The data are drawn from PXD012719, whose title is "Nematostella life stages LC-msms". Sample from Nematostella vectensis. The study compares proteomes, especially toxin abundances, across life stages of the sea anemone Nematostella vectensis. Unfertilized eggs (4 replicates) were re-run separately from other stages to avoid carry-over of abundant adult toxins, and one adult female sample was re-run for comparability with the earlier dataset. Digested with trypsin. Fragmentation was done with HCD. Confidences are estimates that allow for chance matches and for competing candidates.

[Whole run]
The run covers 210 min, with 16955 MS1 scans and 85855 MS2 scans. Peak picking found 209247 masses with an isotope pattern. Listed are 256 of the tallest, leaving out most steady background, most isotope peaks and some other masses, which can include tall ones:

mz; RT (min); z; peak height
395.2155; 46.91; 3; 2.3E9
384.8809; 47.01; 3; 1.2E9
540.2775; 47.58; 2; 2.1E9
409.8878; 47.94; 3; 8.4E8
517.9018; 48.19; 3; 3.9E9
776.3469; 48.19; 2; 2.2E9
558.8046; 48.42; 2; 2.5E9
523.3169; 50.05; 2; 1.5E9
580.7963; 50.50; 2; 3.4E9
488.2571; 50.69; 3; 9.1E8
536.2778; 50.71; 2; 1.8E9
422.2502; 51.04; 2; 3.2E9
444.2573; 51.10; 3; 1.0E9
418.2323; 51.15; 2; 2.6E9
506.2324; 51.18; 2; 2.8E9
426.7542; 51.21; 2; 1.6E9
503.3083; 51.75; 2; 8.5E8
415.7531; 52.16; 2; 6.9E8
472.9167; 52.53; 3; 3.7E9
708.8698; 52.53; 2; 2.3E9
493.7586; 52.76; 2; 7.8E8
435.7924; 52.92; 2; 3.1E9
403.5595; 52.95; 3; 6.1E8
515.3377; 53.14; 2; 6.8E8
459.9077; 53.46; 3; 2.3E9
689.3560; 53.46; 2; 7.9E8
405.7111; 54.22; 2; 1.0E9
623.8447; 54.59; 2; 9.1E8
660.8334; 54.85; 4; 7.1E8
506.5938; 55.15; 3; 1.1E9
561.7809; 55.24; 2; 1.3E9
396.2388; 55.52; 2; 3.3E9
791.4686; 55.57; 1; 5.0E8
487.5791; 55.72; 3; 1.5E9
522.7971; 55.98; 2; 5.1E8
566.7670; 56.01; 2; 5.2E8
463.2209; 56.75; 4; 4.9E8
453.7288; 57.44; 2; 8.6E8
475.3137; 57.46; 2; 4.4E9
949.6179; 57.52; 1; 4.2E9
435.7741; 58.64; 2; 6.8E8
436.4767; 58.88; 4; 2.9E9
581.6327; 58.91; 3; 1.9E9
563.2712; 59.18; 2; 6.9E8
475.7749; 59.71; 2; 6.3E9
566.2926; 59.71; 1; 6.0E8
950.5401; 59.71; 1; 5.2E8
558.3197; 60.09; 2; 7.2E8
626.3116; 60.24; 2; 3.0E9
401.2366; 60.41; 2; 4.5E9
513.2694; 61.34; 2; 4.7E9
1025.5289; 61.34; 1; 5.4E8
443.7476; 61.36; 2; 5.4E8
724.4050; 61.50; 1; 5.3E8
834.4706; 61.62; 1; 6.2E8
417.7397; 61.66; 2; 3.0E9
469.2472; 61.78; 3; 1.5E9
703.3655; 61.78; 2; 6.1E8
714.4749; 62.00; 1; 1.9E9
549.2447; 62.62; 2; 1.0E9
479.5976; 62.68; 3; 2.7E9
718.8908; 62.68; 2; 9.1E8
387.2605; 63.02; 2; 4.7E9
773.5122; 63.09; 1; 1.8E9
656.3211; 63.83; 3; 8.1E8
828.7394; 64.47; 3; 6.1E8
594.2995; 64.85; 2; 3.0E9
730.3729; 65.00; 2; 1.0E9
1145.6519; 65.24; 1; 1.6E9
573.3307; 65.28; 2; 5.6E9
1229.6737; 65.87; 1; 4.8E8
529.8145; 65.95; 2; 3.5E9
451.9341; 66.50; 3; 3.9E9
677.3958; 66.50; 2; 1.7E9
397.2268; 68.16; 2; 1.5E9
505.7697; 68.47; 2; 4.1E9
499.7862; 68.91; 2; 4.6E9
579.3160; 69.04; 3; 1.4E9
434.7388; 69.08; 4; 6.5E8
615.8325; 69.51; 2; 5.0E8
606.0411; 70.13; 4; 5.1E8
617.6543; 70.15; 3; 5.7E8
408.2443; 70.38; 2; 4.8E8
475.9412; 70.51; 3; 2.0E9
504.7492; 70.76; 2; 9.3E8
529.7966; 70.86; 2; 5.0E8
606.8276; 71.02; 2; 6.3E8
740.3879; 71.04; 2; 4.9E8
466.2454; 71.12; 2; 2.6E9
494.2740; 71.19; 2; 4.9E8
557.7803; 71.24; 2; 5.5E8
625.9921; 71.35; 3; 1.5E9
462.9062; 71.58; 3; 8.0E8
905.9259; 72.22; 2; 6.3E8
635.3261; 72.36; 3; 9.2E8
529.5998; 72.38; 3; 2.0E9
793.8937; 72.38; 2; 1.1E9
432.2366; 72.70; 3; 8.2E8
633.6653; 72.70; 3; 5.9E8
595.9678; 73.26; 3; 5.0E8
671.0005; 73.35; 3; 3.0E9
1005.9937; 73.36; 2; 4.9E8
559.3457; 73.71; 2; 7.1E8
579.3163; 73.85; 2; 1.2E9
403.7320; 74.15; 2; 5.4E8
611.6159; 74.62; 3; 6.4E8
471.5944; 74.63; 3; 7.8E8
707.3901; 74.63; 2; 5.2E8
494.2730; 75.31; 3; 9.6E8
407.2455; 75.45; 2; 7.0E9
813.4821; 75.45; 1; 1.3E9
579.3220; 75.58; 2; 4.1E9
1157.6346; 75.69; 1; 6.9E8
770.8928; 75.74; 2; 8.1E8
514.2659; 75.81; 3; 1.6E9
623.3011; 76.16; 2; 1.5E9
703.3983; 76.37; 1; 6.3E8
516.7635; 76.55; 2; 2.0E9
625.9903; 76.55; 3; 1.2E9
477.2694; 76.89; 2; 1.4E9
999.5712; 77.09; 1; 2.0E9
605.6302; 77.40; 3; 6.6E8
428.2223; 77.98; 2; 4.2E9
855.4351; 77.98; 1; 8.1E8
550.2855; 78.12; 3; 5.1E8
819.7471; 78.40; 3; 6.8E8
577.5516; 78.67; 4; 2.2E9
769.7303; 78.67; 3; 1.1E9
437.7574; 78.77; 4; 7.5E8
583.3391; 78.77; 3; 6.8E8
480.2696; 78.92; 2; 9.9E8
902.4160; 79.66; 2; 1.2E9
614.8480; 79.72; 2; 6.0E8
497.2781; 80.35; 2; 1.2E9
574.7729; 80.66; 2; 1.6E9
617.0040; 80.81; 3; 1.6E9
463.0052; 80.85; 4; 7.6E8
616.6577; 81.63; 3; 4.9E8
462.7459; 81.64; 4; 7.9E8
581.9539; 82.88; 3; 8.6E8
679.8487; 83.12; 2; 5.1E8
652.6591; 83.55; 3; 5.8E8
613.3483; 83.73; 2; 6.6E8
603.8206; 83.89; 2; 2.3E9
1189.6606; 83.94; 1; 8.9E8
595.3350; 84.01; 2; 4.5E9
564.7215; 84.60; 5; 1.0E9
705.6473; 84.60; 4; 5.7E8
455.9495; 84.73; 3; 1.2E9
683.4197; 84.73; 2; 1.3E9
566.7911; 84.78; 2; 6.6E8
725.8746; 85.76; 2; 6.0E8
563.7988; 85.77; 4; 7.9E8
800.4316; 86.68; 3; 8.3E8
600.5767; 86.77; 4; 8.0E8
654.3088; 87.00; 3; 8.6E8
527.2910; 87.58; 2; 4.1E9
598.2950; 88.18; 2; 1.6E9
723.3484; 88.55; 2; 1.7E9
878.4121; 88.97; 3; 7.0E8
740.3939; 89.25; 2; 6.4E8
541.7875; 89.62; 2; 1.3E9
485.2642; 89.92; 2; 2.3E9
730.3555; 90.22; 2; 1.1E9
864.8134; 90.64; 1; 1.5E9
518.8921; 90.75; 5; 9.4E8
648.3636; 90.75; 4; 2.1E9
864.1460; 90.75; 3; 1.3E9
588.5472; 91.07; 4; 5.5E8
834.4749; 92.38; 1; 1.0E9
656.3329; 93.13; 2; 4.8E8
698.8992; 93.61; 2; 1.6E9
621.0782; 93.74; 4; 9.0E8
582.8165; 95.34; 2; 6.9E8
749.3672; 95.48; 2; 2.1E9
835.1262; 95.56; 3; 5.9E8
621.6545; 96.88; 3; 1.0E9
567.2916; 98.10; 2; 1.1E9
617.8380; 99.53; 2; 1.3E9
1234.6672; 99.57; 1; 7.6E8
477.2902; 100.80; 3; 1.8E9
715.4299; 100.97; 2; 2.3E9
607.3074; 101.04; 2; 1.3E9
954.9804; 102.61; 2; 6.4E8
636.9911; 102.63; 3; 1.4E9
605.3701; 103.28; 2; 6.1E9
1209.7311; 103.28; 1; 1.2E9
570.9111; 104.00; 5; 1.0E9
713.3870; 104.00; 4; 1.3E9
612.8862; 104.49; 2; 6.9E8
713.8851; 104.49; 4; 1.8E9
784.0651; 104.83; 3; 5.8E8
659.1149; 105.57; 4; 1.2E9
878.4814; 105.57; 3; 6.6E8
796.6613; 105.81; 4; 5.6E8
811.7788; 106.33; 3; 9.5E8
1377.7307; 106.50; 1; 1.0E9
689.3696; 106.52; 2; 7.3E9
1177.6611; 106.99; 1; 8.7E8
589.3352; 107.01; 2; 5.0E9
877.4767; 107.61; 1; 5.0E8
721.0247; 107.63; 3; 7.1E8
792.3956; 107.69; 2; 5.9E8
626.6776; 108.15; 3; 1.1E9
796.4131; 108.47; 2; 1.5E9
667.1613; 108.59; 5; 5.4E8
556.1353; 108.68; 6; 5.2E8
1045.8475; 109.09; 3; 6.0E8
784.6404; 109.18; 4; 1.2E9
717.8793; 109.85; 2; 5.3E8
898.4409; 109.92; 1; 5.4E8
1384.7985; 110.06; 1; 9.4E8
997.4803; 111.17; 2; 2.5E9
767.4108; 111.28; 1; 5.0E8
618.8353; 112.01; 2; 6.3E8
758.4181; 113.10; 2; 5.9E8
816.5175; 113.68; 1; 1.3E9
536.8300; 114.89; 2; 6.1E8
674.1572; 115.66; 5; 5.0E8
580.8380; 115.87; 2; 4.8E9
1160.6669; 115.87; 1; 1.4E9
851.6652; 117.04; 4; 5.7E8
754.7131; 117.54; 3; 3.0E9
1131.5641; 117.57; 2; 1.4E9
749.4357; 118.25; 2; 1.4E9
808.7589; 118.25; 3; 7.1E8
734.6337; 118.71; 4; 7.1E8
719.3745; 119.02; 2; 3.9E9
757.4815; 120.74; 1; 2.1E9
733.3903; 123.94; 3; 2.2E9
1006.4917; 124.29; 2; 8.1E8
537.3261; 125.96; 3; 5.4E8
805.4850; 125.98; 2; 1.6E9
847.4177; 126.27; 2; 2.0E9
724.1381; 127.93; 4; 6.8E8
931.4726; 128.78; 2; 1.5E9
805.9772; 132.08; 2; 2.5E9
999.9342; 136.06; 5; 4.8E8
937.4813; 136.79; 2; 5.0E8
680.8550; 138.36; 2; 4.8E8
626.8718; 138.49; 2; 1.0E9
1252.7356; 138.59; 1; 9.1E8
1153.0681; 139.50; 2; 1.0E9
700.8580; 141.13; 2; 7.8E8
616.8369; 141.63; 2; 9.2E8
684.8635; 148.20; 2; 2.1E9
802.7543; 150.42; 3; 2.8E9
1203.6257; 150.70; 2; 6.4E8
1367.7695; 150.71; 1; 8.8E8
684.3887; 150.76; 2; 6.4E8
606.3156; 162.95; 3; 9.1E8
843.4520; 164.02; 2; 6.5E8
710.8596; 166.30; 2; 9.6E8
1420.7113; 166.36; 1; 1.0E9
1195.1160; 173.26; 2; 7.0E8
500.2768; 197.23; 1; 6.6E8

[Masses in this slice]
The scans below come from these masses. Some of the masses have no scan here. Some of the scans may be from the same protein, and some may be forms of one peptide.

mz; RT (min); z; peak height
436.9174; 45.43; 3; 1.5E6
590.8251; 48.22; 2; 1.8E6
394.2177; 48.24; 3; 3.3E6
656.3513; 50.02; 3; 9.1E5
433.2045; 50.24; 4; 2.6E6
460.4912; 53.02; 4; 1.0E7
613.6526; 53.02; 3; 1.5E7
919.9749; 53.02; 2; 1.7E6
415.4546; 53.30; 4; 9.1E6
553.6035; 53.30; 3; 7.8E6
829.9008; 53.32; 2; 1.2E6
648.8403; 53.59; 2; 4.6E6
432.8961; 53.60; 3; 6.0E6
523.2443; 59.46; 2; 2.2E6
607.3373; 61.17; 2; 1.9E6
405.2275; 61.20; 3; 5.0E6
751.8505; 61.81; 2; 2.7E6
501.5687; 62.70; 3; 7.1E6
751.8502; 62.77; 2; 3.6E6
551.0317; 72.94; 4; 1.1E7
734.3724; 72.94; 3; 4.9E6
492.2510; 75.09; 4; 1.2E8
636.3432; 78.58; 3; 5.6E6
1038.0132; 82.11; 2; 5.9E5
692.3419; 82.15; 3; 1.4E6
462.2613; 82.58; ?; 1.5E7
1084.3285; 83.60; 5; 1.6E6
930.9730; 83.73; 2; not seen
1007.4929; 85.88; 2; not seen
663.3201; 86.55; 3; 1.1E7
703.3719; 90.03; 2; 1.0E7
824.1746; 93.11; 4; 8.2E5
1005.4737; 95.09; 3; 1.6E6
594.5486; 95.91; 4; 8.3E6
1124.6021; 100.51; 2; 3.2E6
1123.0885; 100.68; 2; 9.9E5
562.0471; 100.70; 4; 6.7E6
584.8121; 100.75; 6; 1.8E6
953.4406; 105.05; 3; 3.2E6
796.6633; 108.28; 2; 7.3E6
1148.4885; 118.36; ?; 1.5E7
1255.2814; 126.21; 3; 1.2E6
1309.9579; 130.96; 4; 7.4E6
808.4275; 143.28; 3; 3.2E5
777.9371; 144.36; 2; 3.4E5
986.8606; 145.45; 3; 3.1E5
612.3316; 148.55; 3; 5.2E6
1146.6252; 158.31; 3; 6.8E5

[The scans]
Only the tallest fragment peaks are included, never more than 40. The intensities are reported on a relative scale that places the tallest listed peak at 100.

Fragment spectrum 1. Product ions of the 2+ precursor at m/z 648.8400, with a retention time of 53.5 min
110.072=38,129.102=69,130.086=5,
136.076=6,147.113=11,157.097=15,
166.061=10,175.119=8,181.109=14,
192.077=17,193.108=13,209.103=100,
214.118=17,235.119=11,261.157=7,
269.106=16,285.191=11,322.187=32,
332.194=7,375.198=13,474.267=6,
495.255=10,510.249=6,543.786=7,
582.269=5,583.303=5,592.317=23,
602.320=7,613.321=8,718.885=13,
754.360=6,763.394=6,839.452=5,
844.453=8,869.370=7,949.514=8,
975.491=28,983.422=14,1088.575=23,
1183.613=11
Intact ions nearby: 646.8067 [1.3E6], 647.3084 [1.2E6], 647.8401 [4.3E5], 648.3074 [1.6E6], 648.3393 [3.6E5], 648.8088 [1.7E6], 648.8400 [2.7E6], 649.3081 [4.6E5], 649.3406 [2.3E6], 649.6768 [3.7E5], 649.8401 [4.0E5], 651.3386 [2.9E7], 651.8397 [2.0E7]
Sequence: AHIMEIQVNGGK (near certain)
Fragment matches: 110.072 imm(H); 129.102 y1-H2O; 130.086 y1-NH3; 147.113 y1; 181.109 a2; 209.103 b2; 214.118 int VN; 261.157 y3; 322.187 b3; 375.198 y4; 474.267 y5; 510.249 b9-NH3^2+; 582.269 b5; 602.320 y6; 613.321 y11^2+; 844.453 y8; 975.491 y9; 1088.575 y10

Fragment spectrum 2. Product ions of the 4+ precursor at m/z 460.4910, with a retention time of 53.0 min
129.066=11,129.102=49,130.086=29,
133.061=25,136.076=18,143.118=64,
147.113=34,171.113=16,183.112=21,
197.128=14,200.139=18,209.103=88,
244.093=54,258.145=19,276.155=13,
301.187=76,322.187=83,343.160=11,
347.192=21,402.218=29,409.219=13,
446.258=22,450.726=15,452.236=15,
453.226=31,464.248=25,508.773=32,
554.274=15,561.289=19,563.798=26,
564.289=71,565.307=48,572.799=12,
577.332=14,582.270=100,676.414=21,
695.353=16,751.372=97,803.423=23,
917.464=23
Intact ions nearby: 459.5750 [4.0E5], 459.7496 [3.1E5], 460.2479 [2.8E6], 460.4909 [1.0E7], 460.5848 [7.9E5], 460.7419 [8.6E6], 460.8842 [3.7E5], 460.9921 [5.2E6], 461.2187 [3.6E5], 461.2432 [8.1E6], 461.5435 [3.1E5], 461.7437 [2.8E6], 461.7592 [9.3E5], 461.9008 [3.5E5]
Relative to scan 1, the neutral mass is about 542.27 Da heavier. The peaks in common include scan 1's b2, b3, b5 and y1. Moved by the same mass: scan 1's y3 to 803.423 (y8 here), y4 to 917.464 (y9 here).
Sequence: AHIMEIQVNGGKDVAEK (near certain)
Fragment matches: 129.102 y1-H2O; 130.086 y1-NH3; 143.118 int VA-CO; 147.113 y1; 171.113 int VA; 209.103 b2; 258.145 y2-H2O; 276.155 y2; 322.187 b3; 347.192 y3; 402.218 y8^2+; 446.258 y4; 450.726 y9-NH3^2+; 453.226 b4; 508.773 y10^2+; 554.274 a5; 561.289 y5; 563.798 y11-H2O^2+; 564.289 y11-NH3^2+; 572.799 y11^2+; 582.270 b5; 695.353 b6; 803.423 y8; 917.464 y9

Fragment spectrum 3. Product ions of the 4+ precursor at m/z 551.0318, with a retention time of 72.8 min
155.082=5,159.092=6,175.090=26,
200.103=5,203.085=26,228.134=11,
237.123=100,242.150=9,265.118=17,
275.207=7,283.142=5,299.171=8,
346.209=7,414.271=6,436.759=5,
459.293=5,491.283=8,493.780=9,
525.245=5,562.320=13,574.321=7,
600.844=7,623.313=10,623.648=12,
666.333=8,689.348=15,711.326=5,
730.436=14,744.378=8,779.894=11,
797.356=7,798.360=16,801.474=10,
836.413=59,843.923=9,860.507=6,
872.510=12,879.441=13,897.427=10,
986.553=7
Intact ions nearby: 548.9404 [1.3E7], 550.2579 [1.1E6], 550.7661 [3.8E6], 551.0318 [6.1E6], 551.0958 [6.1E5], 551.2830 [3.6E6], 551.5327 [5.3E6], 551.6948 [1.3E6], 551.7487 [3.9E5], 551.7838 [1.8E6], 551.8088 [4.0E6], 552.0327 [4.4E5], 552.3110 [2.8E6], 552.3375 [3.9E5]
Sequence: AMIQAGAAGVHFEDQLASEKK (very likely)
Fragment matches: 175.090 a2; 200.103 int AGA; 203.085 b2; 228.134 int AGV; 275.207 y2; 299.171 int AAGV; 491.283 y4; 562.320 y5; 666.333 y11^2+; 744.378 y13^2+; 779.894 y14^2+; 843.923 y16^2+; 879.441 y17^2+

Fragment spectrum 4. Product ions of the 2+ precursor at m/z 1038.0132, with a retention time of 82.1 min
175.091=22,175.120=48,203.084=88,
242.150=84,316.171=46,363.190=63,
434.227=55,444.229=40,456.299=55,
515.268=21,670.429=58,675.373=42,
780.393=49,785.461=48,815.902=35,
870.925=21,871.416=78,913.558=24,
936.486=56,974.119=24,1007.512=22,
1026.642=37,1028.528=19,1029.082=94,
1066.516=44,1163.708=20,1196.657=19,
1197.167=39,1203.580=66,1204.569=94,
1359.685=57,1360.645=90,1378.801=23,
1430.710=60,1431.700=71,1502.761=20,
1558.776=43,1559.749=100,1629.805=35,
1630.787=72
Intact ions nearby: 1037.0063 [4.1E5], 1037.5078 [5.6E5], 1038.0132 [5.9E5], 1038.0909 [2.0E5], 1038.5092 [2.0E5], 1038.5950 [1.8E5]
Sequence: AMIQAGAAGVHFEDQLASEK picked at isotope +2 (near certain)
Fragment matches: 175.091 a2; 203.084 b2; 316.171 b3; 363.190 y3; 434.227 y4; 444.229 b4; 515.268 b5; 675.373 y6; 870.925 y17-NH3^2+; 1007.512 b11; 1066.516 y9; 1203.580 y10; 1359.685 y12; 1430.710 y13; 1558.776 y15; 1629.805 y16

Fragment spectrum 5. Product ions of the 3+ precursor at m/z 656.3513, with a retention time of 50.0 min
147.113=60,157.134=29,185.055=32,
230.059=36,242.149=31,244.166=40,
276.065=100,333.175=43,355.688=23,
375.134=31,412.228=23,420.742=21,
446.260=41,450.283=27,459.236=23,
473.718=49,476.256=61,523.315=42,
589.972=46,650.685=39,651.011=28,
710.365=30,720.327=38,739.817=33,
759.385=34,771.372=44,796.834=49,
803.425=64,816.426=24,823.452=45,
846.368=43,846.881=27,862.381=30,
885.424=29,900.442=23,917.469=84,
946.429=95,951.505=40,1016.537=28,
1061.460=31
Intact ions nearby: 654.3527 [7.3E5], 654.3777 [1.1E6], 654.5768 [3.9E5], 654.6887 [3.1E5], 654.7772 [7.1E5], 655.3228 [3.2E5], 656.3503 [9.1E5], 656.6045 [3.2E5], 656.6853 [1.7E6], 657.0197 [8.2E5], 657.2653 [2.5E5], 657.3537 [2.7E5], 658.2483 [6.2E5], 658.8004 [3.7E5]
Compared with scan 2, the neutral mass is about 128.10 Da heavier. The peaks in common include scan 2's y1, y4, y8 and y9. Shifted by that mass: that scan's b3 to 450.283 (b4 here), b5 to 710.365 (b6 here), b6 to 823.452 (b7 here).
Sequence: KAHIMEIQVNGGKDVAEK (very likely)
Fragment matches: 147.113 y1; 355.688 b6^2+; 412.228 b7^2+; 446.260 y4; 450.283 b4; 459.236 y9^2+; 476.256 b8^2+; 589.972 y16^3+; 710.365 b6; 759.385 y14^2+; 803.425 y8; 823.452 b7; 900.442 y9-NH3; 917.469 y9; 951.505 b8; 1016.537 y10

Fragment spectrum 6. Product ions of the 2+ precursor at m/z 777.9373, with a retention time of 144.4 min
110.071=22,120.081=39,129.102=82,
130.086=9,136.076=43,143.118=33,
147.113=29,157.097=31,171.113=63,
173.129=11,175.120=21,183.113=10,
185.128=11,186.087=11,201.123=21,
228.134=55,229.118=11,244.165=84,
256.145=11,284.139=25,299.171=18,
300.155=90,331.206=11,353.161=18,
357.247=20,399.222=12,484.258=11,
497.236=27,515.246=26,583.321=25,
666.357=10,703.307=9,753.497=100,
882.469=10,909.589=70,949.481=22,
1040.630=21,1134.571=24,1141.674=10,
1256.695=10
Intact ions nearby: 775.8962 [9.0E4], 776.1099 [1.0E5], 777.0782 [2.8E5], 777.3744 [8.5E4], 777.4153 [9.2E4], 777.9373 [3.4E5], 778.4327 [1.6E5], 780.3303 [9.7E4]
Sequence: (carb)-LAADTMGVPLVIVGR (very likely)
Fragment matches: 129.102 a1; 157.097 b1; 175.120 y1; 228.134 b2; 299.171 b3; 331.206 y3; 497.236 b5-H2O; 515.246 b5; 703.307 b7; 753.497 y7; 909.589 y9; 1040.630 y10; 1141.674 y11; 1256.695 y12

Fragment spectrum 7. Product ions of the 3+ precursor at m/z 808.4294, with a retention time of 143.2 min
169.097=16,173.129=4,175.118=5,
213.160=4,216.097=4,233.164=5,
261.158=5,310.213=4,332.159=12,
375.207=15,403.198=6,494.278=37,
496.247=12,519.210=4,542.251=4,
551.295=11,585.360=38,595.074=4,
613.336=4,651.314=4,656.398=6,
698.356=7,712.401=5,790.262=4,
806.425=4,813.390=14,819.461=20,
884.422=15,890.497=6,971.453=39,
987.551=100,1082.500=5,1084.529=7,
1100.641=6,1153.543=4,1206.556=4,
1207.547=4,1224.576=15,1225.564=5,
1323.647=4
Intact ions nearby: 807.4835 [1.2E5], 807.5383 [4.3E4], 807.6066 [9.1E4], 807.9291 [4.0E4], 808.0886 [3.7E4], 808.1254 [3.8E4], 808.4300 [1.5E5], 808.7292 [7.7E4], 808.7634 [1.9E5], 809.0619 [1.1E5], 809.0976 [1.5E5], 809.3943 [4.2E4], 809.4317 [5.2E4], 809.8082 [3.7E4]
Sequence: LFNFLESC(cam)AAAVIPAYAPIVEK (likely)
Fragment matches: 169.097 int PA; 213.160 int VI; 233.164 a2; 261.158 b2; 310.213 int VIP; 332.159 int PAY; 375.207 b3; 403.198 int PAYA; 494.278 y9^2+; 585.360 y5; 613.336 int PAYAPI; 656.398 y6; 819.461 y7; 890.497 y8; 987.551 y9; 1082.500 b9; 1100.641 y10; 1153.543 b10; 1206.556 b11-H2O; 1207.547 b11-NH3; 1224.576 b11; 1323.647 b12

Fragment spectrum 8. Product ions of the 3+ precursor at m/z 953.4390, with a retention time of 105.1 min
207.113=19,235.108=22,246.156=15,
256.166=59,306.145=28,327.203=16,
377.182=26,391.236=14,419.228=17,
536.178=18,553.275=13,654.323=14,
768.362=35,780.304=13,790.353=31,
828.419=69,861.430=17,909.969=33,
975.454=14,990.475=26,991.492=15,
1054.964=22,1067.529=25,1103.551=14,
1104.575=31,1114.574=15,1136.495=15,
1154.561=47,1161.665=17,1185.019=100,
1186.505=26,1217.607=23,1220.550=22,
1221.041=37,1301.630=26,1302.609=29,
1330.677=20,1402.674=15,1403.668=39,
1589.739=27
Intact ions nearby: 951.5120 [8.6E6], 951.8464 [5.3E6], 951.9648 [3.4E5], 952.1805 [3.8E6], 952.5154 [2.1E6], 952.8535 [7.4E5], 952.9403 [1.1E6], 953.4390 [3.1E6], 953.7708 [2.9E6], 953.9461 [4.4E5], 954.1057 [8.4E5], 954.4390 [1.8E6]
Sequence: ALAYAPYC(cam)DMLWC(cam)ETGKPNIEEAR (very likely)
Fragment matches: 246.156 y2; 256.166 b3; 306.145 int AYA; 391.236 a4; 419.228 b4; 536.178 int PYC(cam)D; 780.304 int PYC(cam)DML; 828.419 y7; 1054.964 y17^2+; 1136.495 y18^2+; 1185.019 y19^2+; 1220.550 y20^2+; 1403.668 y12; 1589.739 y13

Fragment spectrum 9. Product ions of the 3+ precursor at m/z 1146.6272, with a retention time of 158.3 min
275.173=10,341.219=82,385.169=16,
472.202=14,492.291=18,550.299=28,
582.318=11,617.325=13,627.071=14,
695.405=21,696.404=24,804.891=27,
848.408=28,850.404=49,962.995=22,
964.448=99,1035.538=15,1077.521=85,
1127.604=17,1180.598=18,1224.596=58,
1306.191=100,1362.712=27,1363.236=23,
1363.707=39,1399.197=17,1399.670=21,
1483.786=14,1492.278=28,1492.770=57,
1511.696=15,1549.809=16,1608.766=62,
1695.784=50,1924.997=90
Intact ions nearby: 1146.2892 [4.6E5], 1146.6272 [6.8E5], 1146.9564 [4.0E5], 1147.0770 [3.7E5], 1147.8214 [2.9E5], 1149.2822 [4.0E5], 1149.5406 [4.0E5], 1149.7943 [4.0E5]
Sequence: NILITSALPYVNNVPHLGNIIGC(cam)VLSGDVFAR picked at isotope +1 (toss-up)
Fragment matches: 341.219 b3; 492.291 y4; 695.405 b7-H2O; 696.404 b7-NH3; 962.995 y18^2+; 1180.598 y11; 1306.191 y24^2+; 1362.712 y25^2+; 1483.786 y28-NH3^2+; 1492.278 y28^2+; 1492.770 y28^2+ 13C; 1924.997 y18

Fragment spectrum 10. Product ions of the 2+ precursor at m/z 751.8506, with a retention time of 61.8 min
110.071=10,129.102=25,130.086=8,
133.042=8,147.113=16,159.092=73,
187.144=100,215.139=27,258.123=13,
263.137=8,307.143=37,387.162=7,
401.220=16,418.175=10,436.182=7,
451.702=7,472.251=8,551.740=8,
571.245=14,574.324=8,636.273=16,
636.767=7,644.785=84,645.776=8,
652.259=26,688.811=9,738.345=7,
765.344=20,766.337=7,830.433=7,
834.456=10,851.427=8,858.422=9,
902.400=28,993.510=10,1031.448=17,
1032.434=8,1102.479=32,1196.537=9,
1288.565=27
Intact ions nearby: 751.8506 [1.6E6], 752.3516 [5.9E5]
Sequence: TIWAEHLSEEC(cam)K (near certain)
Fragment matches: 110.071 imm(H); 129.102 y1-H2O; 130.086 y1-NH3; 133.042 imm(C(cam)); 147.113 y1; 159.092 imm(W); 187.144 a2; 215.139 b2; 258.123 int WA; 307.143 y2; 387.162 int WAE; 401.220 b3; 418.175 y3-H2O; 436.182 y3; 451.702 y7^2+; 472.251 b4; 551.740 y9^2+; 636.273 y10-NH3^2+; 644.785 y10^2+; 652.259 y5; 738.345 b6; 765.344 y6; 851.427 b7; 902.400 y7; 1031.448 y8; 1102.479 y9; 1196.537 b10; 1288.565 y10

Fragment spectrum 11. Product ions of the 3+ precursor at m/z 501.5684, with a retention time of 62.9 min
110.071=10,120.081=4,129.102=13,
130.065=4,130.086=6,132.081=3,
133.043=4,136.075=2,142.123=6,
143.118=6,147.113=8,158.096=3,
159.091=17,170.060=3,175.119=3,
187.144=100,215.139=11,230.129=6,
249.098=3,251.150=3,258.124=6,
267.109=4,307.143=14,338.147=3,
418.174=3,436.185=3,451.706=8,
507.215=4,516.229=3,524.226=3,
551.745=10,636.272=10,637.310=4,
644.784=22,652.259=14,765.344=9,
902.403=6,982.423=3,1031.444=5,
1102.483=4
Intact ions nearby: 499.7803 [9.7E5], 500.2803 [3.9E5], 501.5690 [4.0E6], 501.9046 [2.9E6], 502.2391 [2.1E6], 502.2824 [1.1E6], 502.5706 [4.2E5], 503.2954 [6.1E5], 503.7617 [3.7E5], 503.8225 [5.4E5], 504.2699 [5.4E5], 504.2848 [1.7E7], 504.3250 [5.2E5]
Same neutral mass as scan 10, in a different charge state. The peaks in common include scan 10's y5, y6, y7, y7^2+, y8, y9, y9^2+ and y10^2+.
Sequence: TIWAEHLSEEC(cam)K (near certain)
Fragment matches: 110.071 imm(H); 129.102 y1-H2O; 130.086 y1-NH3; 133.043 imm(C(cam)); 147.113 y1; 159.091 imm(W); 187.144 a2; 215.139 b2; 230.129 int WA-CO; 249.098 int EH-H2O; 251.150 int HL; 258.124 int WA; 267.109 int EH; 307.143 y2; 338.147 int AEH; 418.174 y3-H2O; 436.185 y3; 451.706 y7^2+; 507.215 y8-H2O^2+; 516.229 y8^2+; 524.226 int WAEH; 551.745 y9^2+; 636.272 y10-NH3^2+; 644.784 y10^2+; 652.259 y5; 765.344 y6; 902.403 y7; 1031.444 y8; 1102.483 y9

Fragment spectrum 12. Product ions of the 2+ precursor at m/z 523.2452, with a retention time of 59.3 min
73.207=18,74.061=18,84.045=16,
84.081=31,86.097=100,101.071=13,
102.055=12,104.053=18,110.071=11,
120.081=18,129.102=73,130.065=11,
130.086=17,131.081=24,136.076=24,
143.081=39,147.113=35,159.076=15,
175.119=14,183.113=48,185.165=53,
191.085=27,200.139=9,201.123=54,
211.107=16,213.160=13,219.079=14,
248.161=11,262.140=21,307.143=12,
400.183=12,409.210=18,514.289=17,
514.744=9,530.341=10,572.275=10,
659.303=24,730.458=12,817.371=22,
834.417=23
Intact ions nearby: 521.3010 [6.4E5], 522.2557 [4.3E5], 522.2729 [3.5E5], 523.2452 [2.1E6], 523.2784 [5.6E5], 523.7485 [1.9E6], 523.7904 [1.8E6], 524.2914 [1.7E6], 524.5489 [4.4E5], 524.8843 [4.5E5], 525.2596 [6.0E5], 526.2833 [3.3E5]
Sequence: EVGTSYFDK (near certain)
Fragment matches: 74.061 imm(T); 84.045 imm(E-H2O); 84.081 imm(K-NH3); 102.055 a1; 120.081 imm(F); 129.102 y1-H2O; 130.086 y1-NH3; 136.076 imm(Y); 147.113 y1; 201.123 a2; 211.107 b2-H2O; 262.140 y2; 400.183 y7-H2O^2+; 409.210 y3; 572.275 y4; 659.303 y5; 817.371 y7

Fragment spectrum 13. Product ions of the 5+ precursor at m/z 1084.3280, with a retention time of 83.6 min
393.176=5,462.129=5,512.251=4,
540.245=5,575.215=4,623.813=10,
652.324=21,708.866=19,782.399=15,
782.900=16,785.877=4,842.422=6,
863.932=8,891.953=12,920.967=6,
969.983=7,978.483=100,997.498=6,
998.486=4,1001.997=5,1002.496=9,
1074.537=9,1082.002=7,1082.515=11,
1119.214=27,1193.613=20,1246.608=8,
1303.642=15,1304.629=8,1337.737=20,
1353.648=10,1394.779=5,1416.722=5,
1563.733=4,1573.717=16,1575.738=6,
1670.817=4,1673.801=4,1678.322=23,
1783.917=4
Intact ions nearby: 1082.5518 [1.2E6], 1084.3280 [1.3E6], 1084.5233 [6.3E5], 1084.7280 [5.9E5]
Sequence: unidentified

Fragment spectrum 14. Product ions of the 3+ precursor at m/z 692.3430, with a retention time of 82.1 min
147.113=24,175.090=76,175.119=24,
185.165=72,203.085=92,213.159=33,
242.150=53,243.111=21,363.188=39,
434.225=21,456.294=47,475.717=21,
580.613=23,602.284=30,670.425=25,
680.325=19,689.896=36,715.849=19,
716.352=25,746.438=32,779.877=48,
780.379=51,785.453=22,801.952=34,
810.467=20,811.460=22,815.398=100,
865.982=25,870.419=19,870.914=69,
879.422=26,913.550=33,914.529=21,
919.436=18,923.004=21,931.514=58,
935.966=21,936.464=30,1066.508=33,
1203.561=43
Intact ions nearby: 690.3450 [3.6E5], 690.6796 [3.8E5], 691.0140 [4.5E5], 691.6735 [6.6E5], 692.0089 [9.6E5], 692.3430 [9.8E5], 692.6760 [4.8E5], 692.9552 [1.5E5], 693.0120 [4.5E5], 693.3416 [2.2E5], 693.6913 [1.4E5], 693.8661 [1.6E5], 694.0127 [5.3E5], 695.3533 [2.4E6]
Sequence: AMIQAGAAGVHFEDQLASEK picked at isotope +2 (near certain)
Fragment matches: 147.113 y1; 175.090 a2; 203.085 b2; 242.150 int IQ; 363.188 y3; 434.225 y4; 602.284 y10^2+; 680.325 y12^2+; 715.849 y13^2+; 716.352 y13^2+ 13C; 779.877 y15^2+; 780.379 y15^2+ 13C; 815.398 y16^2+; 870.419 y17-H2O^2+; 870.914 y17-NH3^2+; 879.422 y17^2+; 919.436 y8; 935.966 y18^2+; 936.464 y18^2+ 13C; 1066.508 y9; 1203.561 y10

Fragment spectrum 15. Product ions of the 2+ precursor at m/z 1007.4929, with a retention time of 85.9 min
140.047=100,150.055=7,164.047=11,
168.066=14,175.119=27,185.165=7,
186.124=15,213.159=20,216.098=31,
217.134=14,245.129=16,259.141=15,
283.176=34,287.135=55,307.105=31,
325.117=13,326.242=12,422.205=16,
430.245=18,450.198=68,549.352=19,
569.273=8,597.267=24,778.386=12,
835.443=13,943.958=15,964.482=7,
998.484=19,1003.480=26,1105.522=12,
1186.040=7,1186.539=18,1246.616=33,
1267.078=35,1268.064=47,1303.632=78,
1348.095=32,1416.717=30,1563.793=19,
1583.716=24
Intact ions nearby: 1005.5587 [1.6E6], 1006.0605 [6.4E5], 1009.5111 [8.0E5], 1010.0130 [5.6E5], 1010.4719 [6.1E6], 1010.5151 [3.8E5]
Sequence: FPGKPLAYNC(cam)SPSFNWK picked at isotope +1 (toss-up)
Fragment matches: 217.134 a2; 245.129 b2; 430.245 b4; 778.386 y6; 998.484 parent-NH3^2+; 1583.716 y13

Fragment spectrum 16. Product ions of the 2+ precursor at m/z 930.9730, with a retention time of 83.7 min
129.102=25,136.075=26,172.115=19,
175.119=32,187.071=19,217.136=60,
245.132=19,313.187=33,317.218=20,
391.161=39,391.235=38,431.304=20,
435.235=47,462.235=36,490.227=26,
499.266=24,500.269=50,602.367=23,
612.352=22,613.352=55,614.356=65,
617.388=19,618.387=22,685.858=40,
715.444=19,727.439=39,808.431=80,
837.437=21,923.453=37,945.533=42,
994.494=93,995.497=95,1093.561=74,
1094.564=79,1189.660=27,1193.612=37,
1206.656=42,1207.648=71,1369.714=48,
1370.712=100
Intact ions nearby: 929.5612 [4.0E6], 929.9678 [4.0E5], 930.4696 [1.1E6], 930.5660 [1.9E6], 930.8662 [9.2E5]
Sequence: GEFGVYLVADGTSKPYR picked at isotope +2 (near certain)
Fragment matches: 136.075 imm(Y); 175.119 y1; 187.071 b2; 313.187 int SKP; 391.161 b4; 435.235 y3; 462.235 y8^2+; 490.227 b5; 808.431 y7; 923.453 y8; 994.494 y9; 995.497 y9 13C; 1093.561 y10; 1094.564 y10 13C; 1206.656 y11; 1369.714 y12; 1370.712 y12 13C

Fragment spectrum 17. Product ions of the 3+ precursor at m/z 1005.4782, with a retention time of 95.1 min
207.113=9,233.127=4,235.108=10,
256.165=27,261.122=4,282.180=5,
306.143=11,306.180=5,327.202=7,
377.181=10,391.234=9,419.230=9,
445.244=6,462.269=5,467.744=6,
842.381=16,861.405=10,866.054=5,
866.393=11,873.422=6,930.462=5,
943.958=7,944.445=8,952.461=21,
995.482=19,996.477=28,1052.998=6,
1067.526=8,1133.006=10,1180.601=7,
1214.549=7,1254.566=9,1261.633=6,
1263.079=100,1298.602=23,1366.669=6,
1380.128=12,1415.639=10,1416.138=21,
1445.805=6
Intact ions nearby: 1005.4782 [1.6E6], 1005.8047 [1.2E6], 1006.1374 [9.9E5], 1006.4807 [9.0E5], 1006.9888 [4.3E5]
Against scan 8, this peptide measures about 156.12 Da heavier. The peaks in common include that scan's b3 and b4. Shifted by that mass, divided by the ion's charge: scan 8's y17^2+ to 1133.006 (y18^2+ here), y18^2+ to 1214.549 (y19^2+ here), y19^2+ to 1263.079 (y20^2+ here), y20^2+ to 1298.602 (y21^2+ here).
Sequence: ALAYAPYC(cam)DMLWC(cam)ETGKPNIEEARR (very likely)
Fragment matches: 207.113 int AY-CO; 233.127 int PY-CO; 235.108 int AY; 256.165 b3; 261.122 int PY; 306.143 int AYA; 391.234 a4; 419.230 b4; 873.422 y14^2+; 995.482 y16^2+; 1052.998 y17^2+; 1133.006 y18^2+; 1214.549 y19^2+; 1254.566 y20-NH3^2+; 1263.079 y20^2+; 1298.602 y21^2+; 1380.128 y22^2+; 1415.639 y23^2+; 1416.138 y23^2+ 13C

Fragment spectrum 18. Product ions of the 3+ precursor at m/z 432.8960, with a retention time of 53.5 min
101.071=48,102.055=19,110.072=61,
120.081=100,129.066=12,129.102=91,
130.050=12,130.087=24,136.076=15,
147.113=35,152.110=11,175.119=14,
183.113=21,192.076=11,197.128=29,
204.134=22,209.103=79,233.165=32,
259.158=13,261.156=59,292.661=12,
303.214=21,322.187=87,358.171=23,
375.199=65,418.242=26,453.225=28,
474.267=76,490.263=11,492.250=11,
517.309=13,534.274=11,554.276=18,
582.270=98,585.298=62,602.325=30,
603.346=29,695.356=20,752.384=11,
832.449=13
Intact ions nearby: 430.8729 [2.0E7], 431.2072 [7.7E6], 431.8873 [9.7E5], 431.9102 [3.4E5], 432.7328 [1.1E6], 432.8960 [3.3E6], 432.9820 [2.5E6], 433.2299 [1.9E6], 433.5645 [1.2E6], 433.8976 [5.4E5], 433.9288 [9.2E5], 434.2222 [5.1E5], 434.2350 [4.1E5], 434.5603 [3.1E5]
The same neutral mass as scan 1, in a different charge state and at about the same time. Recurring here: scan 1's b2, b3, b5, y1, y3, y4, y5 and y6.
Sequence: AHIMEIQVNGGK (near certain)
Fragment matches: 101.071 imm(Q); 102.055 imm(E); 110.072 imm(H); 129.102 y1-H2O; 130.087 y1-NH3; 147.113 y1; 204.134 y2; 209.103 b2; 261.156 y3; 322.187 b3; 358.171 y4-NH3; 375.199 y4; 453.225 b4; 474.267 y5; 554.276 a5; 582.270 b5; 585.298 y6-NH3; 602.325 y6; 695.356 b6

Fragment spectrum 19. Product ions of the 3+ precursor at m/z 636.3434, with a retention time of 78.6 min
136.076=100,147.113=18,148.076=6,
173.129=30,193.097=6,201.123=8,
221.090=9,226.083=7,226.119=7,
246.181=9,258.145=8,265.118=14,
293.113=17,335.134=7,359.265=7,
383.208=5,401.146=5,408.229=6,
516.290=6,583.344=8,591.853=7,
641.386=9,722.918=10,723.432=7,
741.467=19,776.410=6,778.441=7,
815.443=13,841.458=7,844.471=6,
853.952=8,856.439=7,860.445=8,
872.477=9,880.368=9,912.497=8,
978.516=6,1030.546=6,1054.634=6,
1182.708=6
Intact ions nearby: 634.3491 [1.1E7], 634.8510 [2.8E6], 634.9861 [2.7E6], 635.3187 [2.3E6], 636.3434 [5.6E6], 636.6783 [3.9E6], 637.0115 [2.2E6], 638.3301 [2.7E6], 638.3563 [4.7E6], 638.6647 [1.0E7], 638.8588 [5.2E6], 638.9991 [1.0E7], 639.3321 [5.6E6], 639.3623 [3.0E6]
Sequence: YGNQYVQANKPWVLVK (near certain)
Fragment matches: 136.076 imm(Y); 147.113 y1; 193.097 a2; 221.090 b2; 246.181 y2; 335.134 b3; 359.265 y3; 383.208 int PWV; 583.344 y10-NH3^2+; 591.853 y10^2+; 641.386 y11^2+; 722.918 y12^2+; 741.467 y6; 778.441 y13-NH3^2+; 872.477 y15^2+; 1054.634 y9; 1182.708 y10

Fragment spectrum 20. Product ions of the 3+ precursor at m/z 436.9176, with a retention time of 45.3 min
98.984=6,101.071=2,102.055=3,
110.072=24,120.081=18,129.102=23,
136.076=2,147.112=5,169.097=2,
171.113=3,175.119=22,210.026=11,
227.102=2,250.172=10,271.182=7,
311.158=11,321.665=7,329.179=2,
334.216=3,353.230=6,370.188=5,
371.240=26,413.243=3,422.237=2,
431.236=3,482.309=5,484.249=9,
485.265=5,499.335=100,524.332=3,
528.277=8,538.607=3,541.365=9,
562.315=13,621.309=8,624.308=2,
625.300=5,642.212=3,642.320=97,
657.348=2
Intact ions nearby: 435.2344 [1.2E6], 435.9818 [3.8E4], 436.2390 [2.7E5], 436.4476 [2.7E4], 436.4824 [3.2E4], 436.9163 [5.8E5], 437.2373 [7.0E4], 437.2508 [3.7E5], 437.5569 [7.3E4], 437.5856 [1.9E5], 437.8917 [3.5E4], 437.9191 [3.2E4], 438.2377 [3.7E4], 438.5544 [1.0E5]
Sequence: ERLENPAPVRK (near certain)
Fragment matches: 102.055 a1; 129.102 y1-H2O; 147.112 y1; 169.097 int PA; 250.172 y4^2+; 321.665 b5^2+; 334.216 y6^2+; 353.230 int PVR; 370.188 b6^2+; 371.240 a3; 482.309 y4-NH3; 499.335 y4; 528.277 b4; 624.308 b5-H2O; 625.300 b5-NH3; 642.320 b5

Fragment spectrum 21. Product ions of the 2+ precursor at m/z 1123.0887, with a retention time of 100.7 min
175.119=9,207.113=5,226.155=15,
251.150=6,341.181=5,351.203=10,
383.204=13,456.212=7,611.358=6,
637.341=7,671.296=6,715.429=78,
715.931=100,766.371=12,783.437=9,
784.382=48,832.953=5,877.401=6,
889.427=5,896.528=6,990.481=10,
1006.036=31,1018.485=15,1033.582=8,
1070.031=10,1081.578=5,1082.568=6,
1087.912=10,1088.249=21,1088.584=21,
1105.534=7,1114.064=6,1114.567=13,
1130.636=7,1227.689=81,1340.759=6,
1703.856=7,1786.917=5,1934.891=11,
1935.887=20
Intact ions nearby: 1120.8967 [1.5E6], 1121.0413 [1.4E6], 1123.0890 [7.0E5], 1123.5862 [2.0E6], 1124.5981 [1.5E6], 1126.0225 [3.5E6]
Sequence: SFPKDDNTLPPHLTAFIGFK (very likely)
Fragment matches: 207.113 a2; 341.181 int PKD; 351.203 y3; 456.212 int PKDD; 611.358 y5; 671.296 int PKDDNT; 783.437 y7; 896.528 y8; 1006.036 y18^2+; 1018.485 b9; 1033.582 y9; 1114.567 parent-NH3^2+; 1130.636 y10; 1227.689 y11

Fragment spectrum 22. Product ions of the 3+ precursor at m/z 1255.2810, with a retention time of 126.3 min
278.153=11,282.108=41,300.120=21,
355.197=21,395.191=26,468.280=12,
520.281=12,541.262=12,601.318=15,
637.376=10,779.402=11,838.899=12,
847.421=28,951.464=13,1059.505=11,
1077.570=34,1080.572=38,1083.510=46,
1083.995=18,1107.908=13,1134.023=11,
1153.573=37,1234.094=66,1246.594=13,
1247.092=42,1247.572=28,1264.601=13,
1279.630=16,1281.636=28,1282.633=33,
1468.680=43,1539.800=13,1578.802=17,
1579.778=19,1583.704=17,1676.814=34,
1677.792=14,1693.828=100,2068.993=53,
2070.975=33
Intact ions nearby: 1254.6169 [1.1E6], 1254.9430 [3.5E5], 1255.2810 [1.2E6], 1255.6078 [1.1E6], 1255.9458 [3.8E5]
Sequence: unassigned

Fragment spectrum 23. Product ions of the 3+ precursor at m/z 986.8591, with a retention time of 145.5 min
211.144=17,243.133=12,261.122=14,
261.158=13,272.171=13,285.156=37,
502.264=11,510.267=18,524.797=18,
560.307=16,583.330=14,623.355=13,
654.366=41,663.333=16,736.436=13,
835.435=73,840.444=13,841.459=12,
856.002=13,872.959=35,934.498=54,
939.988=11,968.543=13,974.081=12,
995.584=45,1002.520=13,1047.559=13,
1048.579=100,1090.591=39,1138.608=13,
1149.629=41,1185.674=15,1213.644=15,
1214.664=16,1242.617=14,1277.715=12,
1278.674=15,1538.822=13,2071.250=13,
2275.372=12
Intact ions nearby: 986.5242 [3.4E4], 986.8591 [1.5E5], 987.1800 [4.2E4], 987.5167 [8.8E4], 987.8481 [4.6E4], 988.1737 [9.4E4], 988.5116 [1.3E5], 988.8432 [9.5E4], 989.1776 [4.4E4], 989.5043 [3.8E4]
Sequence: EKVEAVTIIETPPMMVVGVVGYIETPR picked at isotope +1 (very likely)
Fragment matches: 272.171 y2; 502.264 y4; 835.435 y7; 872.959 y16^2+; 934.498 y8; 1090.591 y10; 1538.822 b14

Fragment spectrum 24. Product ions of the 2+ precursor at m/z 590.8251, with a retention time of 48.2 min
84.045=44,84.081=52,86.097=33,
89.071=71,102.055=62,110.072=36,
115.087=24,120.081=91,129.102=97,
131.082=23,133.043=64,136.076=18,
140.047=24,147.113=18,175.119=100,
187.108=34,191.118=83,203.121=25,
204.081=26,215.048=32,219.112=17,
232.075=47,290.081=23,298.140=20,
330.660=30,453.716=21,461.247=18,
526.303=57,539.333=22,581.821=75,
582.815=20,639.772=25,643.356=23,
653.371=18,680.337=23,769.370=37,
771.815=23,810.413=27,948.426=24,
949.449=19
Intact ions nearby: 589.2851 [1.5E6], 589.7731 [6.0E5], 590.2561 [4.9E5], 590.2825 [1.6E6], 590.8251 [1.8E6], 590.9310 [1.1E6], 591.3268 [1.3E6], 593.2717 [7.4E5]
Sequence: ERLENPAPVR (near certain)
Fragment matches: 84.045 imm(E-H2O); 86.097 imm(L/I); 102.055 a1; 175.119 y1; 526.303 y9^2+; 539.333 y5; 581.821 parent-H2O^2+; 653.371 y6; 810.413 b7

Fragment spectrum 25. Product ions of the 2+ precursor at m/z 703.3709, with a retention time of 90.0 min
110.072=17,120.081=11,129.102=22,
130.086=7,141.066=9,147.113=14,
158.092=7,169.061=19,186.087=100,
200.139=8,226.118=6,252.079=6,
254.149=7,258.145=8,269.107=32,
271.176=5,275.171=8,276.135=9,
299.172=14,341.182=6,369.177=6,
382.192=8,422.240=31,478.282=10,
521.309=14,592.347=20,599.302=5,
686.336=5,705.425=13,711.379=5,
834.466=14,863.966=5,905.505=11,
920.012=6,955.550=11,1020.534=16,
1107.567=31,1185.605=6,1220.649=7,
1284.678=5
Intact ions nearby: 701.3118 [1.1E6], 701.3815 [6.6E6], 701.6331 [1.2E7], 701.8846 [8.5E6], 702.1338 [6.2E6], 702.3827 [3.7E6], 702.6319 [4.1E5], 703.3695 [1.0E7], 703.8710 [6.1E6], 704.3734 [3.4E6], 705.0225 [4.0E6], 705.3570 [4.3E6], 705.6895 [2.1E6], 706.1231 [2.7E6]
Sequence: ANLSDAEIAVFQK (near certain)
Fragment matches: 120.081 imm(F); 129.102 y1-H2O; 130.086 y1-NH3; 147.113 y1; 158.092 a2; 169.061 b2-NH3; 186.087 b2; 258.145 y2-NH3; 271.176 a3; 275.171 y2; 276.135 int FQ; 299.172 b3; 369.177 b4-NH3; 422.240 y3; 521.309 y4; 592.347 y5; 705.425 y6; 834.466 y7; 905.505 y8; 1020.534 y9; 1107.567 y10; 1220.649 y11

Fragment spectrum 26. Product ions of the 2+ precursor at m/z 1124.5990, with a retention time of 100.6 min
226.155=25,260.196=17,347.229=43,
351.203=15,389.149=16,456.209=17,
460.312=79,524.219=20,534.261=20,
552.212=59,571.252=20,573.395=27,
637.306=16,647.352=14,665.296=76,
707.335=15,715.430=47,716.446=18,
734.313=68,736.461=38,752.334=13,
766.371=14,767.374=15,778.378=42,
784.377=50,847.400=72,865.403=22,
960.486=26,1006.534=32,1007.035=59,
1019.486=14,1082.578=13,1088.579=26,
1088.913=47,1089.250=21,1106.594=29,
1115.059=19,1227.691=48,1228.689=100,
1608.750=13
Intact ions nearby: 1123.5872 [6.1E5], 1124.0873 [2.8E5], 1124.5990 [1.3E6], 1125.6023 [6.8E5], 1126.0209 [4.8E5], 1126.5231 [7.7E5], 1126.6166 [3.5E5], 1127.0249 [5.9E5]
Sequence: SFPKDDNTLPPHLTAFIGFK picked at isotope +3 (toss-up); else SFPKDDN(deam)TLPPHLTAFIGFK picked at isotope +2 (long shot); else AMTHRYQLLPHLRAM(ox)THR (long shot)
Fragment matches, assuming the first: 351.203 y3; 1227.691 y11; 1228.689 y11 13C

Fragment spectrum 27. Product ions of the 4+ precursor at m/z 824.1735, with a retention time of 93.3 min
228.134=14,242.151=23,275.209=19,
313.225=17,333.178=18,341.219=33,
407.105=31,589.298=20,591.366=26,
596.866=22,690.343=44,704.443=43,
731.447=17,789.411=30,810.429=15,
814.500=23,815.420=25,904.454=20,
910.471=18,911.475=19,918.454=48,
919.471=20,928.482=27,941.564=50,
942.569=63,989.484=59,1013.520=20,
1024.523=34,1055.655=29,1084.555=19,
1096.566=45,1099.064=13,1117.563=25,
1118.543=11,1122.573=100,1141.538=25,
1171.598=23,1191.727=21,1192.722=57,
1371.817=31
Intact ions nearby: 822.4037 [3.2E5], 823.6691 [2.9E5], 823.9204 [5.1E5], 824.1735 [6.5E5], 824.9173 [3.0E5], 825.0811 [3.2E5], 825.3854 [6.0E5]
Sequence: AKPSATPSSTPAPGAASPATIEALQAEVTQQGEK picked at isotope +2 (very likely)
Fragment matches: 228.134 b5^2+; 333.178 y3; 589.298 y5; 690.343 y6; 789.411 y7; 815.420 b19-H2O^2+; 910.471 b10-H2O; 911.475 b10-H2O 13C; 918.454 y8; 928.482 b10; 989.484 y9; 1096.566 b12; 1117.563 y10

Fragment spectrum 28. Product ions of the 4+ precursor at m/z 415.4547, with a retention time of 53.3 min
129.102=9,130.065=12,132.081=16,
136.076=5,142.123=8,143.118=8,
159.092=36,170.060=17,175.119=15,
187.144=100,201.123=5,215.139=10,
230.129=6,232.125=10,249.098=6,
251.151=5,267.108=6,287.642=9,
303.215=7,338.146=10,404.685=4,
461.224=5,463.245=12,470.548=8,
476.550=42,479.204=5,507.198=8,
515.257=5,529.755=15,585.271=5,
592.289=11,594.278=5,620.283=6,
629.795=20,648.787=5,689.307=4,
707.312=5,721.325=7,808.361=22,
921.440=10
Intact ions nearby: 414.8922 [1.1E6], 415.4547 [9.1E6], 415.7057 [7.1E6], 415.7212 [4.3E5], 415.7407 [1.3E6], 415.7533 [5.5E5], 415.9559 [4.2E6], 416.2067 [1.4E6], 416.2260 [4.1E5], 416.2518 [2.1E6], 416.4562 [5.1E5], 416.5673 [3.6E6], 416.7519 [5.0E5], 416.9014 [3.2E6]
Compared with scan 10, this peptide measures about 156.10 Da heavier. The peaks in common include scan 10's b2. Shifted by that mass: that scan's y1 to 303.215 (y2 here), y2 to 463.245 (y3 here), y3 to 592.289 (y4 here), y5 to 808.361 (y6 here), y6 to 921.440 (y7 here).
Sequence: TIWAEHLSEEC(cam)KR (near certain)
Fragment matches: 159.092 imm(W); 175.119 y1; 187.144 a2; 201.123 int LS; 215.139 b2; 232.125 y3^2+; 249.098 int EH-H2O; 251.151 int HL; 267.108 int EH; 287.642 y4-H2O^2+; 303.215 y2; 338.146 int AEH; 404.685 y6^2+; 461.224 y7^2+; 463.245 y3; 529.755 y8^2+; 585.271 y9-H2O^2+; 592.289 y4; 594.278 y9^2+; 629.795 y10^2+; 721.325 y5; 808.361 y6; 921.440 y7

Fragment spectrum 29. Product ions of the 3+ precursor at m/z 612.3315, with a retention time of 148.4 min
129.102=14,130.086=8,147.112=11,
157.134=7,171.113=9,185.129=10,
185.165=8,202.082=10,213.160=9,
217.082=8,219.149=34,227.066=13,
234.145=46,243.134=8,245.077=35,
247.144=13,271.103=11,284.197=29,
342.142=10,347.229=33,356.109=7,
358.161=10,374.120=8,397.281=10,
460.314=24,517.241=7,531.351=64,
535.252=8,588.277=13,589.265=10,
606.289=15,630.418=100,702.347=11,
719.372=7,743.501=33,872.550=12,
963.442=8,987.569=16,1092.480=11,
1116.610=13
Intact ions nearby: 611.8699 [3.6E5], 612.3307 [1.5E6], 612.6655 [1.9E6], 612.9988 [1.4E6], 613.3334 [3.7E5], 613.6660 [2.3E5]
Sequence: FVSNSAIEDEIVALLSK (likely)
Fragment matches: 129.102 y1-H2O; 130.086 y1-NH3; 147.112 y1; 157.134 int AI-CO; 171.113 int VA; 185.129 int AI; 185.165 int IV-CO; 202.082 int SN; 213.160 int IV; 217.082 int ED-CO; 219.149 a2; 227.066 int ED-H2O; 234.145 y2; 243.134 int IE; 245.077 int ED; 247.144 b2; 284.197 int IVA; 347.229 y3; 356.109 int EDE-H2O; 358.161 int IED; 374.120 int EDE; 397.281 int IVAL; 460.314 y4; 517.241 b5-H2O; 531.351 y5; 535.252 b5; 588.277 b6-H2O; 589.265 b6-NH3; 606.289 b6; 630.418 y6; 702.347 b7-NH3; 719.372 b7; 743.501 y7; 872.550 y8; 963.442 b9; 987.569 y9; 1092.480 b10; 1116.610 y10

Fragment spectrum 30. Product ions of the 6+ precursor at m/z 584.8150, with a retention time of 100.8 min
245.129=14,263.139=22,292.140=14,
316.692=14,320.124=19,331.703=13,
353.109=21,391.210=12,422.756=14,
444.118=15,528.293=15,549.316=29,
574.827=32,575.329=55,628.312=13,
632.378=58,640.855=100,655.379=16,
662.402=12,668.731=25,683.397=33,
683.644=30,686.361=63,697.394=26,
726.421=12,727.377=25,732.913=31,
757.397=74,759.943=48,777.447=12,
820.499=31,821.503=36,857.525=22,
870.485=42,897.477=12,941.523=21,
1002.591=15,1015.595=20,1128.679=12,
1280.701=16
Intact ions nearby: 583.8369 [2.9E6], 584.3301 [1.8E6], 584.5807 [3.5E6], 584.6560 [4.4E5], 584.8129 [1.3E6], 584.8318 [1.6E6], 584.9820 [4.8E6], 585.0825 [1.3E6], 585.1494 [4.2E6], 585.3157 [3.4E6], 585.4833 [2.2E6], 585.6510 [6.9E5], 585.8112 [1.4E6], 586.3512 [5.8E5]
Sequence: AQEDC(cam)GILTEHFVPFLKPGHVIGTPKPLFQK (toss-up)
Fragment matches: 316.692 y5^2+; 632.378 y5; 668.731 y18^3+; 759.943 y14^2+; 857.525 y7; 1002.591 y18^2+; 1015.595 y9; 1128.679 y10

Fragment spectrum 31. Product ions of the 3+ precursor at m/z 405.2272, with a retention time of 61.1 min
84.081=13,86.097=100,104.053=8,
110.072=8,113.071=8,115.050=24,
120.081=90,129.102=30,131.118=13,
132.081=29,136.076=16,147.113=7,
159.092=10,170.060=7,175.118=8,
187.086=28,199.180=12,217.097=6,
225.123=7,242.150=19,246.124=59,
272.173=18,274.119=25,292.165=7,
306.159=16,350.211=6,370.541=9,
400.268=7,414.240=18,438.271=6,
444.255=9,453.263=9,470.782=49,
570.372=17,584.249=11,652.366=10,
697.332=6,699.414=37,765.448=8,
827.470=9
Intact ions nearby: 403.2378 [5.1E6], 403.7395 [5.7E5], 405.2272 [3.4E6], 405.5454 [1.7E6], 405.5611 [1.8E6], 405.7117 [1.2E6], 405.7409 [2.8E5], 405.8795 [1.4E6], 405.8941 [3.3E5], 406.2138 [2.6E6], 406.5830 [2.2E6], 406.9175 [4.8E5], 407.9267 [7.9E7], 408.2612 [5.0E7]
Sequence: SWIQEGLKPR (near certain)
Fragment matches: 84.081 imm(K-NH3); 86.097 imm(L/I); 159.092 imm(W); 175.118 y1; 242.150 int IQ; 246.124 a2; 272.173 y2; 274.119 b2; 350.211 y6^2+; 400.268 y3; 414.240 y7^2+; 470.782 y8^2+; 570.372 y5; 699.414 y6; 827.470 y7

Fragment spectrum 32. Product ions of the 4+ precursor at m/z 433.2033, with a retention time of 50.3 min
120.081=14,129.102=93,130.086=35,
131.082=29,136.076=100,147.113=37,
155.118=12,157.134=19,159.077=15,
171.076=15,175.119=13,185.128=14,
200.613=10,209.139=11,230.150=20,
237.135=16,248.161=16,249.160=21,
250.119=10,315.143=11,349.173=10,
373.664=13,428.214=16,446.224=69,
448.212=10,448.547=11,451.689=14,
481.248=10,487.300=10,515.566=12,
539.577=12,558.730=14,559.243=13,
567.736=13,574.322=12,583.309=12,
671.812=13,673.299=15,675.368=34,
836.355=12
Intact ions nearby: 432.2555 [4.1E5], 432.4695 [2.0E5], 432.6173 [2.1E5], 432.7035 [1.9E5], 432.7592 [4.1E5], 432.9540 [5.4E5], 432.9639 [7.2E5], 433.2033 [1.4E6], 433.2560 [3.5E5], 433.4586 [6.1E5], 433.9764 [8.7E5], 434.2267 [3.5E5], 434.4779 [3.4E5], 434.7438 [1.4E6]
Sequence: LASDYRDHGMTAYTK picked at isotope +1 (toss-up)
Fragment matches: 129.102 y1-H2O; 130.086 y1-NH3; 136.076 imm(Y); 147.113 y1; 157.134 a2; 185.128 b2; 230.150 y2-H2O; 248.161 y2; 448.212 y11^3+; 448.547 y11^3+ 13C; 515.566 y13^3+; 583.309 y5; 671.812 y11^2+

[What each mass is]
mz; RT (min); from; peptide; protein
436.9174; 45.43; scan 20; ERLENPAPVRK; 60S ribosomal protein L3 (A7SU78)
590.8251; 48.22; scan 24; ERLENPAPVR; 60S ribosomal protein L3 (A7SU78)
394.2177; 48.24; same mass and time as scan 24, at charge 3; ERLENPAPVR; 60S ribosomal protein L3 (A7SU78)
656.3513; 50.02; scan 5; KAHIMEIQVNGGKDVAEK; 60S ribosomal protein L3 (A7SU78)
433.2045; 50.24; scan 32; LASDYRDHGMTAYTK picked at isotope +1 (uncertain); isocitrate lyase (A7RM89), if the peptide is right
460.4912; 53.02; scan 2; AHIMEIQVNGGKDVAEK; 60S ribosomal protein L3 (A7SU78)
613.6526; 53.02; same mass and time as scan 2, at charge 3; AHIMEIQVNGGKDVAEK; 60S ribosomal protein L3 (A7SU78)
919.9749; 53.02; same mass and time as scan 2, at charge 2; AHIMEIQVNGGKDVAEK; 60S ribosomal protein L3 (A7SU78)
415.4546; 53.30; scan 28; TIWAEHLSEEC(cam)KR; 60S ribosomal protein L3 (A7SU78)
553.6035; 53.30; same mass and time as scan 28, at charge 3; TIWAEHLSEEC(cam)KR; 60S ribosomal protein L3 (A7SU78)
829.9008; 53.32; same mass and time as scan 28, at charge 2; TIWAEHLSEEC(cam)KR; 60S ribosomal protein L3 (A7SU78)
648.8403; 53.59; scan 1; AHIMEIQVNGGK; 60S ribosomal protein L3 (A7SU78)
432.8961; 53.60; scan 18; AHIMEIQVNGGK; 60S ribosomal protein L3 (A7SU78)
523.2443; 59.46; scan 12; EVGTSYFDK; isocitrate lyase (A7RM89)
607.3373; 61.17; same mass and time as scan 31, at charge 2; SWIQEGLKPR; Methionine--tRNA ligase, cytoplasmic (A7SPM9)
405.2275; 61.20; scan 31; SWIQEGLKPR; Methionine--tRNA ligase, cytoplasmic (A7SPM9)
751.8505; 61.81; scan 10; TIWAEHLSEEC(cam)K; 60S ribosomal protein L3 (A7SU78)
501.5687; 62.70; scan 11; TIWAEHLSEEC(cam)K; 60S ribosomal protein L3 (A7SU78)
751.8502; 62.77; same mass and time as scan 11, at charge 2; TIWAEHLSEEC(cam)K; 60S ribosomal protein L3 (A7SU78)
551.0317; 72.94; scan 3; AMIQAGAAGVHFEDQLASEKK; isocitrate lyase (A7RM89)
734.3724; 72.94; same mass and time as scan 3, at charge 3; AMIQAGAAGVHFEDQLASEKK; isocitrate lyase (A7RM89)
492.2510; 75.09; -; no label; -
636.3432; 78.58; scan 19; YGNQYVQANKPWVLVK; Methionine--tRNA ligase, cytoplasmic (A7SPM9)
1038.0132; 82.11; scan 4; AMIQAGAAGVHFEDQLASEK picked at isotope +2; isocitrate lyase (A7RM89)
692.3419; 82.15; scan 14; AMIQAGAAGVHFEDQLASEK picked at isotope +2; isocitrate lyase (A7RM89)
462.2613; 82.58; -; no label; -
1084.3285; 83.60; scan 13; no label; -
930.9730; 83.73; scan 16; GEFGVYLVADGTSKPYR picked at isotope +2; Complex I-49kD (A7SAD2)
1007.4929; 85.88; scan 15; FPGKPLAYNC(cam)SPSFNWK picked at isotope +1 (uncertain); isocitrate lyase (A7RM89), if the peptide is right
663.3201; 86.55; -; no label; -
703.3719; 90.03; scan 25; ANLSDAEIAVFQK; isocitrate lyase (A7RM89)
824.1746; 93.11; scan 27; AKPSATPSSTPAPGAASPATIEALQAEVTQQGEK picked at isotope +2; Methionine--tRNA ligase, cytoplasmic (A7SPM9)
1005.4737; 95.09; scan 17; ALAYAPYC(cam)DMLWC(cam)ETGKPNIEEARR; isocitrate lyase (A7RM89)
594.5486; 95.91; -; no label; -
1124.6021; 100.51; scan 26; SFPKDDNTLPPHLTAFIGFK picked at isotope +3 (only a guess); 60S ribosomal protein L3 (A7SU78), if the peptide is right
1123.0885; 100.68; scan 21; SFPKDDNTLPPHLTAFIGFK; 60S ribosomal protein L3 (A7SU78)
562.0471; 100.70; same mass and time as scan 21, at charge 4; SFPKDDNTLPPHLTAFIGFK; 60S ribosomal protein L3 (A7SU78)
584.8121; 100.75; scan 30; AQEDC(cam)GILTEHFVPFLKPGHVIGTPKPLFQK (uncertain); Methionine--tRNA ligase, cytoplasmic (A7SPM9), if the peptide is right
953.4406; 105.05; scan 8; ALAYAPYC(cam)DMLWC(cam)ETGKPNIEEAR; isocitrate lyase (A7RM89)
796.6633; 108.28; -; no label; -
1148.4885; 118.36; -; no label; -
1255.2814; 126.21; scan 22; no label; -
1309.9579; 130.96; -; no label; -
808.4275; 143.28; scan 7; LFNFLESC(cam)AAAVIPAYAPIVEK (uncertain); -
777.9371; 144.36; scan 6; (carb)-LAADTMGVPLVIVGR; isocitrate lyase (A7RM89)
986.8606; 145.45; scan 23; EKVEAVTIIETPPMMVVGVVGYIETPR picked at isotope +1; 60S ribosomal protein L3 (A7SU78)
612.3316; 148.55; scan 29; FVSNSAIEDEIVALLSK (uncertain); -
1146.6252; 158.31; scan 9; NILITSALPYVNNVPHLGNIIGC(cam)VLSGDVFAR picked at isotope +1 (uncertain); Methionine--tRNA ligase, cytoplasmic (A7SPM9), if the peptide is right

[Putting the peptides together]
- Scans 1, 2, 5, 10, 11, 18, 20, 21, 23, 24 and 28: 9 peptides of 60S ribosomal protein L3 (NEMVEDRAFT_v1g237519, A7SU78). These scans cover residues 31-50, 71-97, 104-116, 177-194 and 200-210 of its 406 residues. Scan 26 may belong here too.
- Scans 3, 4, 6, 8, 12, 14, 17 and 25: 7 peptides of isocitrate lyase (NEMVEDRAFT_v1g179675, A7RM89). These scans cover residues 159-179, 203-217, 261-285, 311-323 and 385-393 of its 428 residues. Scans 15 and 32 may belong here too.
- Scans 19, 27 and 31: 3 peptides of Methionine--tRNA ligase, cytoplasmic (NEMVEDRAFT_v1g10320, A7SPM9). These scans cover residues 222-231, 452-467 and 565-598 of its 646 residues. Scans 9 and 30 may belong here too.